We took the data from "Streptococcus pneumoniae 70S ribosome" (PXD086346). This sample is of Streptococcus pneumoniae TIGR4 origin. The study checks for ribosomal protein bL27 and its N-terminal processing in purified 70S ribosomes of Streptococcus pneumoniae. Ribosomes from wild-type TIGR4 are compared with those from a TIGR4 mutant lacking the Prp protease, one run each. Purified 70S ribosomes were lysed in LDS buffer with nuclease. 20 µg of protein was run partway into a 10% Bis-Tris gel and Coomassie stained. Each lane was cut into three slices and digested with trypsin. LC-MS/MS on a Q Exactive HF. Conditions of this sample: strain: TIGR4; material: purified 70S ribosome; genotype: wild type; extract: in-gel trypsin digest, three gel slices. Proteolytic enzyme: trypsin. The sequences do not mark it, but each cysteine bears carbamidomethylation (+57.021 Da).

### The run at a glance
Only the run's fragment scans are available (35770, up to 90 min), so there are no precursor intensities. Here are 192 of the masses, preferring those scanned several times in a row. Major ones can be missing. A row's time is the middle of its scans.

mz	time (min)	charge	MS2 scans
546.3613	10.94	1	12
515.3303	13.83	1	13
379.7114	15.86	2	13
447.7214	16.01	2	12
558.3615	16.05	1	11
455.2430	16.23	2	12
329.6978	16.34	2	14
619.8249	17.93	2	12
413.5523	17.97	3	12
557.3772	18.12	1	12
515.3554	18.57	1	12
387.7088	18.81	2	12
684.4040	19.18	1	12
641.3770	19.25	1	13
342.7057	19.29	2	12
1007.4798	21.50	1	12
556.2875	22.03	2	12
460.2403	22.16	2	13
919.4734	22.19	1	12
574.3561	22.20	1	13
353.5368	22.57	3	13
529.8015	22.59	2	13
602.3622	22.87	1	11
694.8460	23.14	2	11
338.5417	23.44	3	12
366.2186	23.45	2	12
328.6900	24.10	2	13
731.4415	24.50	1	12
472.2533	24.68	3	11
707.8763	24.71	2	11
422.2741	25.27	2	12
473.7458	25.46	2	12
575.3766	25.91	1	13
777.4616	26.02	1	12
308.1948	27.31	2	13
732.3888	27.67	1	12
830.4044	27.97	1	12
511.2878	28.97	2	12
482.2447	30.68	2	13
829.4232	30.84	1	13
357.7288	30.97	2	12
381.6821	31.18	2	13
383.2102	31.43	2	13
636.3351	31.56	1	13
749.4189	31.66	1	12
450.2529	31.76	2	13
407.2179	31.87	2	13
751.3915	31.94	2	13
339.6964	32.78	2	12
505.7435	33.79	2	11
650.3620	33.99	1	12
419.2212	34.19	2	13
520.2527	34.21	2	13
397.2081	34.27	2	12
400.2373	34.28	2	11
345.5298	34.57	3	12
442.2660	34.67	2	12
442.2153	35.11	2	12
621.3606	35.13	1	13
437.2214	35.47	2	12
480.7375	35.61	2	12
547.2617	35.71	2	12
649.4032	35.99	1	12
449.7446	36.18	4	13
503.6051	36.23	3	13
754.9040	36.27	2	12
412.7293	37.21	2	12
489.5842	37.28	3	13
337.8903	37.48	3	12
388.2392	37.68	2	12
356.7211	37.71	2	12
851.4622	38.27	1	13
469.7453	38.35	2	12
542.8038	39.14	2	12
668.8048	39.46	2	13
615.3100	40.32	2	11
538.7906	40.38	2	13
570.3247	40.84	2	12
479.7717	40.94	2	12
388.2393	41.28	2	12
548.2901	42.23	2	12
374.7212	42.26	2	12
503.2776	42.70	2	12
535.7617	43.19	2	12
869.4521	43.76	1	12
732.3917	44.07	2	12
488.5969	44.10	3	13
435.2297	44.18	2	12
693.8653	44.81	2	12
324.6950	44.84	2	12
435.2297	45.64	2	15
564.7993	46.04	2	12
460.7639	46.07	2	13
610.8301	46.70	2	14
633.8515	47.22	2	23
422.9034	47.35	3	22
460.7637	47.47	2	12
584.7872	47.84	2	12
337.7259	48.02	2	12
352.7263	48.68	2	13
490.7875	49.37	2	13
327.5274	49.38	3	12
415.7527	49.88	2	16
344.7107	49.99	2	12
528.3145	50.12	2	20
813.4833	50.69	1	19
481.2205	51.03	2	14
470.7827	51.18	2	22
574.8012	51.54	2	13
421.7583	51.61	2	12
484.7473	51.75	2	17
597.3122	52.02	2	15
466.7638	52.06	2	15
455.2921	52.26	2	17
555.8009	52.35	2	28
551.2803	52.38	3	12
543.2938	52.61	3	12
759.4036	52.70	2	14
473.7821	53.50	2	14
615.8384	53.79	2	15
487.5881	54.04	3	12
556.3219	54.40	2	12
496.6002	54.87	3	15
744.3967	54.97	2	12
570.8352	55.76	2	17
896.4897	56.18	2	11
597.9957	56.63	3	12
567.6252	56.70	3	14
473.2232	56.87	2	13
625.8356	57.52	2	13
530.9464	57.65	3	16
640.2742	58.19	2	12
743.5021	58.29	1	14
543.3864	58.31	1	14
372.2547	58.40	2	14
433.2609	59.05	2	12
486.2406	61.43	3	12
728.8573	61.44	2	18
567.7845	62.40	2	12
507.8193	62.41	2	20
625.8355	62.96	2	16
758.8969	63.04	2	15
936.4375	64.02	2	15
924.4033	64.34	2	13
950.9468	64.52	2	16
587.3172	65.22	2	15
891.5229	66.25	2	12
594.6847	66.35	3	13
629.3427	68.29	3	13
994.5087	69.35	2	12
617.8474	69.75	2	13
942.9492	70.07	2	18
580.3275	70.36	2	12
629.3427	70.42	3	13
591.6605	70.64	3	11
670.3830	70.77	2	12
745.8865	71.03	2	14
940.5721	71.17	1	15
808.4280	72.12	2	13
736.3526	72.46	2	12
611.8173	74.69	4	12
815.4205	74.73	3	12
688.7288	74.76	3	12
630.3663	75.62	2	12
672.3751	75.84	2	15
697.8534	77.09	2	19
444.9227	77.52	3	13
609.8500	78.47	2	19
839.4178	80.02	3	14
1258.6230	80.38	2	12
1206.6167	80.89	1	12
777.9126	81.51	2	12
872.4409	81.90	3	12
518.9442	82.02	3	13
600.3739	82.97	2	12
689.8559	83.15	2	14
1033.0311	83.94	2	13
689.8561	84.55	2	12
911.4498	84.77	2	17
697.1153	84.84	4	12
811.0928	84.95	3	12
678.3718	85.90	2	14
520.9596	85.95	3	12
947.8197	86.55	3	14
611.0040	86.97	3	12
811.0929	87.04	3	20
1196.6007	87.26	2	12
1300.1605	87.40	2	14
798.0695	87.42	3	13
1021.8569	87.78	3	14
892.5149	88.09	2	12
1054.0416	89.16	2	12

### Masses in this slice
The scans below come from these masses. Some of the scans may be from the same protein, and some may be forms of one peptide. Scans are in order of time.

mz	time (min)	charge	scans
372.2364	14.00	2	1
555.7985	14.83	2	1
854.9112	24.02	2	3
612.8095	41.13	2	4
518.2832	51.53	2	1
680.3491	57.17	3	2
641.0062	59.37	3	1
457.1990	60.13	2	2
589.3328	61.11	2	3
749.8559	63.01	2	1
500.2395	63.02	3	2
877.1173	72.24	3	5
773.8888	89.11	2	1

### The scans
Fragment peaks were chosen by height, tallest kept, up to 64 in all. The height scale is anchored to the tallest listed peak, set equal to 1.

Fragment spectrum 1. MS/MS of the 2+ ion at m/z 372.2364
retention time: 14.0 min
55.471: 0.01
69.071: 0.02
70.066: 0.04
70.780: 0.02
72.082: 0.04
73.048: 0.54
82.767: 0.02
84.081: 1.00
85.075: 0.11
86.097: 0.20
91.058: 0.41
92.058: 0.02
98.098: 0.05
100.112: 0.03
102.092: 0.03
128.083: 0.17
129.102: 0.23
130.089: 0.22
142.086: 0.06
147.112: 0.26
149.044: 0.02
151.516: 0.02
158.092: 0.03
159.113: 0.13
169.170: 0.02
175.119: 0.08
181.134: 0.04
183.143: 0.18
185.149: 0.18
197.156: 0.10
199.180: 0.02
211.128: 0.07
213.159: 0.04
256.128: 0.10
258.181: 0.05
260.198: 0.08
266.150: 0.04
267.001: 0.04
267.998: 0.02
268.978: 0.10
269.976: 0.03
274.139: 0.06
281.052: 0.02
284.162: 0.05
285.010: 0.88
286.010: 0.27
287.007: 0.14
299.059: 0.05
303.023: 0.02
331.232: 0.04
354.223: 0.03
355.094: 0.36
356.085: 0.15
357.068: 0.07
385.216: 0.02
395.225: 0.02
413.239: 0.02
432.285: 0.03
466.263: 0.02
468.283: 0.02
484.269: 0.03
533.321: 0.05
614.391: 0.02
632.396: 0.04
Annotated peaks: no assignments
Best match: no peptide assigned

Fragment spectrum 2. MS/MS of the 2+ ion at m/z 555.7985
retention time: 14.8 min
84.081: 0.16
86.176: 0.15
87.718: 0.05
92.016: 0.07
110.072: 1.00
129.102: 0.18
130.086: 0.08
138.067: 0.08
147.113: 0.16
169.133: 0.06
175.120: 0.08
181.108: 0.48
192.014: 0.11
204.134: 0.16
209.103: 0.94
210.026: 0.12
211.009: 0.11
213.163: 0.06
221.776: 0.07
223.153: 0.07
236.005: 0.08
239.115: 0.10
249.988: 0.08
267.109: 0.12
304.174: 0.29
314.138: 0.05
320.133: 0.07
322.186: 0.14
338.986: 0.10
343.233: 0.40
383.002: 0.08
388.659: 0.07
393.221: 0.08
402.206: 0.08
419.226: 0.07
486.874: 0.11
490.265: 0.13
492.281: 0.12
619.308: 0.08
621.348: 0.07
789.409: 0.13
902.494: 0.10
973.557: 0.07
Annotated peaks: 147.113: y1 +K | 204.134: y2 +G | 419.226: y4 +NT | 490.265: y5 +A | 619.308: y6 +E | 789.409: y8 +AV | 902.494: y9 +I | 209.103: b2 +HA | 322.186: b3 +I | 393.221: b4 +A | 129.102: y1-H2O | 130.086: y1-NH3 | 304.174: b3-H2O | 181.108: a2 | 84.081: immonium K-NH3 | 110.072: immonium H
Best match: HAIAVEANTGK
Confidence: confident, 99%
Other contenders: none
Source protein: serine-type D-Ala-D-Ala carboxypeptidase (dacA, A0A0H2UPH1)

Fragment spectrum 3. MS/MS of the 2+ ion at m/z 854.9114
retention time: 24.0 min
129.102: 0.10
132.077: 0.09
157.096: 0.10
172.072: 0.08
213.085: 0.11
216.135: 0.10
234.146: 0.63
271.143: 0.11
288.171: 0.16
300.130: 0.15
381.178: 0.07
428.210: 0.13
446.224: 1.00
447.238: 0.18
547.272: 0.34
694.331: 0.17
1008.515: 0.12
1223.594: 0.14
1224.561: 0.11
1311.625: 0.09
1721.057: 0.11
Annotated peaks: 234.146: y2 +SK | 446.224: y4 +PD | 547.272: y5 +T | 694.331: y6 +F | 1008.515: y9 +SVQ | 1223.594: y11 +SQ | 157.096: b2 +VG | 271.143: b3 +N | 216.135: y2-H2O | 428.210: y4-H2O | 129.102: a2 | 172.072: int(GN) | 213.085: int(PD) | 300.130: int(GNQ)
Best match: VGNQSSQSVQFTPDSK
Confidence: confident, 99%
Other contenders: none
Source protein: serine-type D-Ala-D-Ala carboxypeptidase (dacA, A0A0H2UPH1)

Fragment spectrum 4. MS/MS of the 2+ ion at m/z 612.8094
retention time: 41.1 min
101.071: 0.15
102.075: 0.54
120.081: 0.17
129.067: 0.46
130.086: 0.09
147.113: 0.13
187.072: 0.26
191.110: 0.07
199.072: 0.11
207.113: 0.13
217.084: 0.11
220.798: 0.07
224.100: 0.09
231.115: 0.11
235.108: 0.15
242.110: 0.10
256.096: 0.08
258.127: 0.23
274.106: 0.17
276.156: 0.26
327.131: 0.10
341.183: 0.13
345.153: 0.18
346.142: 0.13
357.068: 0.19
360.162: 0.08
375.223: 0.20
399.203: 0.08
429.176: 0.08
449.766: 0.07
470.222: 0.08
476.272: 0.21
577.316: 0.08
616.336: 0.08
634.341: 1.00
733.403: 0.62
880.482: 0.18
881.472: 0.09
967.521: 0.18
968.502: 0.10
Annotated peaks: 147.113: y1 +K | 276.156: y2 +E | 375.223: y3 +V | 476.272: y4 +T | 577.316: y5 +T | 634.341: y6 +G | 733.403: y7 +V | 880.482: y8 +F | 967.521: y9 +S | 129.067: b2 +AG | 130.086: y1-NH3 | 616.336: y6-H2O | 327.131: b4-H2O | 101.071: a2 | 187.072: int(GE) | 199.072: int(ES-H2O) | 207.113: int(SF-CO) | 217.084: int(ES) | 235.108: int(SF) | 274.106: int(GES) | 120.081: immonium F
Best match: AGESFVGTTVEK
Confidence: confident, 99%
Other contenders: none
Source protein: serine-type D-Ala-D-Ala carboxypeptidase (dacA, A0A0H2UPH1)

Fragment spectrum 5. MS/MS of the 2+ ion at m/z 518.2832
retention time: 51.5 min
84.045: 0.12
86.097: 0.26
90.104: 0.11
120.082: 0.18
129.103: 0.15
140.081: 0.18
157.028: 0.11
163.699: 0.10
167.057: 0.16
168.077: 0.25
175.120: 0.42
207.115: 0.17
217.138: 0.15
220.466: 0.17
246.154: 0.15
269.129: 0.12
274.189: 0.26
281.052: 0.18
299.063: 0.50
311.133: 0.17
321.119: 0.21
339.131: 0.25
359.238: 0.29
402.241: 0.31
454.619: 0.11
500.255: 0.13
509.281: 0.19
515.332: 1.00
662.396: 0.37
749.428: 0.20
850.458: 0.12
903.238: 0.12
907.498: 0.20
Annotated peaks: 175.120: y1 +R | 246.154: y2 +A | 359.238: y3 +L | 515.332: y5 +GV | 662.396: y6 +F | 749.428: y7 +S | 907.498: y9 +GT | 168.077: b2-H2O | 269.129: b3-H2O | 509.281: precursor-H2O 2+ | 84.045: immonium Q-NH3 | 86.097: immonium L/I | 120.082: immonium F
Best match: QGTSFGVLAR
Confidence: confident, 99%
Other contenders: none
Source protein: O-antigen polysaccharide polymerase Wzy (SP_1364, A0A0H2UQG6)

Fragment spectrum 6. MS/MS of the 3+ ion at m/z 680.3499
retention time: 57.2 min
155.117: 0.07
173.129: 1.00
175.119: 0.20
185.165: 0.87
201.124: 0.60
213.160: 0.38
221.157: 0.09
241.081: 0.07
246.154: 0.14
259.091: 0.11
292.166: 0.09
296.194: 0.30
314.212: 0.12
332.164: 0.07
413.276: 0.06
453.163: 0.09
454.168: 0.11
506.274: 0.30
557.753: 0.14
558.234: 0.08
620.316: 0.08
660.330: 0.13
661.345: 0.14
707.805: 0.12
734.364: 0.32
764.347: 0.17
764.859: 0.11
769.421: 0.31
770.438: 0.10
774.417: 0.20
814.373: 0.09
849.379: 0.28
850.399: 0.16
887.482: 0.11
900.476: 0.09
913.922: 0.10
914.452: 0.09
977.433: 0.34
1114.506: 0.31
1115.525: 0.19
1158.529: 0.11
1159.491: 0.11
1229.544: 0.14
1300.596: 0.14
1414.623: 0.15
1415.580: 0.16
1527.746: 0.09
Annotated peaks: 175.119: y1 +R | 246.154: y2 +A | 506.274: y4 +PY | 620.316: y5 +N | 734.364: y6 +N | 849.379: y7 +D | 977.433: y8 +Q | 1114.506: y9 +H | 557.753: y9 2+ | 1229.544: y10 +D | 1414.623: y12 +NA | 707.805: y12 2+ | 764.347: y13 2+ +L | 213.160: b2 +VI | 314.212: b3 +T | 413.276: b4 +V | 296.194: b3-H2O | 185.165: a2 | 173.129: int(TV-CO) | 201.124: int(TV)
Best match: VITVVLNADHQDNNPYAR
Confidence: confident, 99%
Other contenders: none
Source protein: serine-type D-Ala-D-Ala carboxypeptidase (dacA, A0A0H2UPH1)

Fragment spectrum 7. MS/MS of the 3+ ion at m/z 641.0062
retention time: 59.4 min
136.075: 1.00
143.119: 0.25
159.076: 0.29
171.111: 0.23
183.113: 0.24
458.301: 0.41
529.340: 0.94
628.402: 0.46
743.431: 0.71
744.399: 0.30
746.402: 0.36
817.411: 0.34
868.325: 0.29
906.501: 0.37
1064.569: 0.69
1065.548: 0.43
Annotated peaks: 458.301: y4 | 529.340: y5 +A | 628.402: y6 +V | 743.431: y7 +D | 906.501: y8 +Y | 1064.569: y10 +SA | 159.076: int(SA) | 171.111: int(VA) | 136.075: immonium Y
Best match: KDEENKLSAYDVAIVAR
Confidence: probable, 90%
Other contenders: none
Source protein: serine-type D-Ala-D-Ala carboxypeptidase (dacA, A0A0H2UPH1)

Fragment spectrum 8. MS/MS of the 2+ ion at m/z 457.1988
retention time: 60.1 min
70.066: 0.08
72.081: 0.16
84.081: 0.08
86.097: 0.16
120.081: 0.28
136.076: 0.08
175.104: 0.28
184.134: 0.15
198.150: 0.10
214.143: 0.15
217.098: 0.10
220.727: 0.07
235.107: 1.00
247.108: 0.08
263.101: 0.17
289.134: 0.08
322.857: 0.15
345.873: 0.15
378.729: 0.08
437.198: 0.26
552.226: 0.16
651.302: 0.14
Annotated peaks: 437.198: y3 +MMR | 552.226: y4 +D | 651.302: y5 +V | 263.101: b2 +DF | 289.134: y2-NH3 | 235.107: a2 | 72.081: immonium V | 120.081: immonium F
Best match: DFVDMMR
Confidence: probable, 95%
Other contenders: none
Source protein: serine-type D-Ala-D-Ala carboxypeptidase (dacA, A0A0H2UPH1)

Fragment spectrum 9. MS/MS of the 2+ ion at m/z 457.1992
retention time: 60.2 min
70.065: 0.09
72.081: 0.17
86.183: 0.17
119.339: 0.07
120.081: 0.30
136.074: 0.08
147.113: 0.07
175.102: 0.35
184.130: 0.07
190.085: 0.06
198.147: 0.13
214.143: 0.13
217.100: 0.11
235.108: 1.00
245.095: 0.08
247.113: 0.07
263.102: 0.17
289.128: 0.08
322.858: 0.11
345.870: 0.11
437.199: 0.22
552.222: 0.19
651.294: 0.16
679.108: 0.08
Same precursor as scan 8 and at about the same time. Recurring here: scan 8's b2, y3, y4 and y5.
Annotated peaks: 437.199: y3 +MMR | 552.222: y4 +D | 651.294: y5 +V | 263.102: b2 +DF | 289.128: y2-NH3 | 245.095: b2-H2O | 235.108: a2 | 72.081: immonium V | 120.081: immonium F
Best match: DFVDMMR
Confidence: probable, 90%
Other contenders: none
Source protein: serine-type D-Ala-D-Ala carboxypeptidase (dacA, A0A0H2UPH1)

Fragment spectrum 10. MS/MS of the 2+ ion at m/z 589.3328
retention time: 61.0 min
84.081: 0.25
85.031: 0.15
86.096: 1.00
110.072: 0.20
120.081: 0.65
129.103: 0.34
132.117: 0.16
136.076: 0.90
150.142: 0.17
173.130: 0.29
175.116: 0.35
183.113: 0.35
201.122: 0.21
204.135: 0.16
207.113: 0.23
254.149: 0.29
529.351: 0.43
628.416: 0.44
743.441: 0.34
Against scan 7, this peptide measures about 743.35 Da lighter. Shared peaks include scan 7's y5, y6 and y7.
Annotated peaks: 175.116: y1 +R | 529.351: y5 | 628.416: y6 +V | 743.441: y7 +D | 201.122: b2 +LS | 183.113: b2-H2O | 254.149: b3-H2O | 173.130: a2 | 86.096: immonium L/I | 136.076: immonium Y
Best match: LSAYDVAIVAR
Confidence: confident, 99%
Other contenders: none
Source protein: serine-type D-Ala-D-Ala carboxypeptidase (dacA, A0A0H2UPH1)

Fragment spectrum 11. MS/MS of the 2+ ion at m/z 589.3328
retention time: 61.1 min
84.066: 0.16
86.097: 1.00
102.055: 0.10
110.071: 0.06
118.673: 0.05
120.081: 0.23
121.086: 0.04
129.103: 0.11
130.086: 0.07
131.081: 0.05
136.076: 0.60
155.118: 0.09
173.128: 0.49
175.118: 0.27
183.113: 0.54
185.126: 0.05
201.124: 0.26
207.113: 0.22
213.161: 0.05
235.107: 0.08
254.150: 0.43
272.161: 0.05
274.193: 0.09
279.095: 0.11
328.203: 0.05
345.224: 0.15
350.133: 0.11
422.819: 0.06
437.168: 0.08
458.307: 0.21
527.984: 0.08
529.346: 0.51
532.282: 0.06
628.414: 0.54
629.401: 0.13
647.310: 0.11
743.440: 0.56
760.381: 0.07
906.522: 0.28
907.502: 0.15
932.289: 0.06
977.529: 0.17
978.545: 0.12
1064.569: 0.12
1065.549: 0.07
Same precursor as scan 10 and at about the same time. Recurring here: scan 10's b2, y1, y5, y6 and y7.
Annotated peaks: 175.118: y1 +R | 345.224: y3 +VA | 458.307: y4 +I | 529.346: y5 +A | 628.414: y6 +V | 743.440: y7 +D | 977.529: y9 +AY | 1064.569: y10 +S | 201.124: b2 +LS | 272.161: b3 +A | 328.203: y3-NH3 | 183.113: b2-H2O | 254.150: b3-H2O | 173.128: a2 | 207.113: int(AY-CO) | 213.161: int(IV) | 235.107: int(AY) | 279.095: int(YD) | 350.133: int(AYD) | 437.168: int(SAYD) | 86.097: immonium L/I | 136.076: immonium Y
Best match: LSAYDVAIVAR
Confidence: confident, 99%
Other contenders: none
Source protein: serine-type D-Ala-D-Ala carboxypeptidase (dacA, A0A0H2UPH1)

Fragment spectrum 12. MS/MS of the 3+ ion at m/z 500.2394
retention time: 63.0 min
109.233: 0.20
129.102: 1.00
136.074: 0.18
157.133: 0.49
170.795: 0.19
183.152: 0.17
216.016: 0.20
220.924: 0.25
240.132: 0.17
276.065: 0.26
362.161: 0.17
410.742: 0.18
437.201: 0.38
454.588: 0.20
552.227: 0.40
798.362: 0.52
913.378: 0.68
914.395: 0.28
Annotated peaks: 437.201: y3 +MMR | 552.227: y4 +D | 798.362: y6 +FV | 913.378: y7 +D | 157.133: a2
Best match: IAGSEKDFVDMMR
Confidence: probable, 90%
Other contenders: none
Source protein: serine-type D-Ala-D-Ala carboxypeptidase (dacA, A0A0H2UPH1)

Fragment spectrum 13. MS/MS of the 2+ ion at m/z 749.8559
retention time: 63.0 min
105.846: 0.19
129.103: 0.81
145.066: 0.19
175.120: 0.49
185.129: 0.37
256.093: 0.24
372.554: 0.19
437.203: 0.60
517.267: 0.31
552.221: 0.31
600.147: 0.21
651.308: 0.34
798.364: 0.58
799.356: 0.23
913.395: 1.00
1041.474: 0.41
Same neutral mass as scan 12, in a different charge state and at about the same time. Shared peaks include scan 12's y3, y4, y6 and y7.
Annotated peaks: 175.120: y1 +R | 437.203: y3 +MM | 552.221: y4 +D | 651.308: y5 +V | 798.364: y6 +F | 913.395: y7 +D | 1041.474: y8 +K | 185.129: b2 +IA
Best match: IAGSEKDFVDMMR
Confidence: confident, 99%
Other contenders: none
Source protein: serine-type D-Ala-D-Ala carboxypeptidase (dacA, A0A0H2UPH1)

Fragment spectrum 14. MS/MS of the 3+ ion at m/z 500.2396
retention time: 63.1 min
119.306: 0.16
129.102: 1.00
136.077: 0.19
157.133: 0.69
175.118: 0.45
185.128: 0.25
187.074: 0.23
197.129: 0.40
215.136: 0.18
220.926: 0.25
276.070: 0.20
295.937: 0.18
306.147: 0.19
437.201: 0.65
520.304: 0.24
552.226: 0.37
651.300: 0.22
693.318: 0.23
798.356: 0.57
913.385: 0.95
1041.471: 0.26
Same neutral mass as scan 13, at another charge and at about the same time. Recurring here: scan 13's b2, y1, y3, y4, y5, y6, y7 and y8.
Annotated peaks: 175.118: y1 +R | 437.201: y3 +MM | 552.226: y4 +D | 651.300: y5 +V | 798.356: y6 +F | 913.385: y7 +D | 1041.471: y8 +K | 693.318: y12 2+ | 185.128: b2 +IA | 157.133: a2
Best match: IAGSEKDFVDMMR
Confidence: confident, 99%
Other contenders: none
Source protein: serine-type D-Ala-D-Ala carboxypeptidase (dacA, A0A0H2UPH1)

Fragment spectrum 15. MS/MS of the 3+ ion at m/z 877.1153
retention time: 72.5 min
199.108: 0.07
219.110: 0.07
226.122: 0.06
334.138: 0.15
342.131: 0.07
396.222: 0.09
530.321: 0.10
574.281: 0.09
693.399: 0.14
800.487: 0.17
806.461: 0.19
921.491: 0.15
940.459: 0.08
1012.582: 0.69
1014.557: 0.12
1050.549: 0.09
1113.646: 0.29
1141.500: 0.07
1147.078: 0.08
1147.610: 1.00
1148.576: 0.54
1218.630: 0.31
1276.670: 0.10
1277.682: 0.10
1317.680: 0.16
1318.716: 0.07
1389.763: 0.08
Annotated peaks: 530.321: y4 | 693.399: y5 +Y | 806.461: y6 +I | 921.491: y7 +D | 1050.549: y8 +E | 1147.610: y9 +P | 1218.630: y10 +A | 1317.680: y11 +V | 396.222: b4
Best match: APVQDGKEDTVTAVAPEDIYLIER
Confidence: probable, 90%
Other contenders: none
Source protein: serine-type D-Ala-D-Ala carboxypeptidase (dacA, A0A0H2UPH1)

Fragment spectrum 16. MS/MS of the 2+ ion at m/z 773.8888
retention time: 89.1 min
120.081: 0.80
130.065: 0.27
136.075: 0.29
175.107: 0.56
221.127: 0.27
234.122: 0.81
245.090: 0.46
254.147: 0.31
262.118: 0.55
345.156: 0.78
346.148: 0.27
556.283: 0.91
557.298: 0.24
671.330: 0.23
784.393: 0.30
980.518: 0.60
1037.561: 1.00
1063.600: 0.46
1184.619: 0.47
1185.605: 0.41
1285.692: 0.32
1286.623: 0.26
Annotated peaks: 556.283: y4 | 784.393: y6 +LD | 980.518: y8 +PV | 1037.561: y9 +G | 1184.619: y10 +F | 262.118: b2 +NF | 245.090: b2-NH3 | 345.156: b3-H2O | 234.122: a2 | 254.147: int(GPV) | 120.081: immonium F | 136.075: immonium Y
Best match: NFTFGPVLDYFAR
Confidence: confident, 99%
Other contenders: none
Source protein: O-antigen polysaccharide polymerase Wzy (SP_1364, A0A0H2UQG6)

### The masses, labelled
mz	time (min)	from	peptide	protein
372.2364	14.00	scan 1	unassigned	-
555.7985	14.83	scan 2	HAIAVEANTGK	dacA
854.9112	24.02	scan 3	VGNQSSQSVQFTPDSK	dacA
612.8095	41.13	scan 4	AGESFVGTTVEK	dacA
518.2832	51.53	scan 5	QGTSFGVLAR	O-antigen polysaccharide polymerase Wzy (A0A0H2UQG6)
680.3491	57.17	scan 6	VITVVLNADHQDNNPYAR	dacA
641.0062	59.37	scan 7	KDEENKLSAYDVAIVAR	dacA
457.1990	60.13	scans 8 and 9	DFVDMMR	dacA
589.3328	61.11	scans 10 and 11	LSAYDVAIVAR	dacA
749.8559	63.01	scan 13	IAGSEKDFVDMMR	dacA
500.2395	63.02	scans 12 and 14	IAGSEKDFVDMMR	dacA
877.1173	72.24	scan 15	APVQDGKEDTVTAVAPEDIYLIER	dacA
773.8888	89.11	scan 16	NFTFGPVLDYFAR	O-antigen polysaccharide polymerase Wzy (A0A0H2UQG6)

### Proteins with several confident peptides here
- Scans 2, 3, 4, 6, 7, 8, 9, 10, 11, 12, 13, 14 and 15: 9 peptides of serine-type D-Ala-D-Ala carboxypeptidase (dacA, A0A0H2UPH1). These scans cover residues 31-41, 131-143, 177-193, 246-257, 261-278 and 310-349 of its 413 residues.
- Scans 5 and 16: 2 peptides of O-antigen polysaccharide polymerase Wzy (SP_1364, A0A0H2UQG6). These scans cover residues 303-312 and 327-339 of its 477 residues.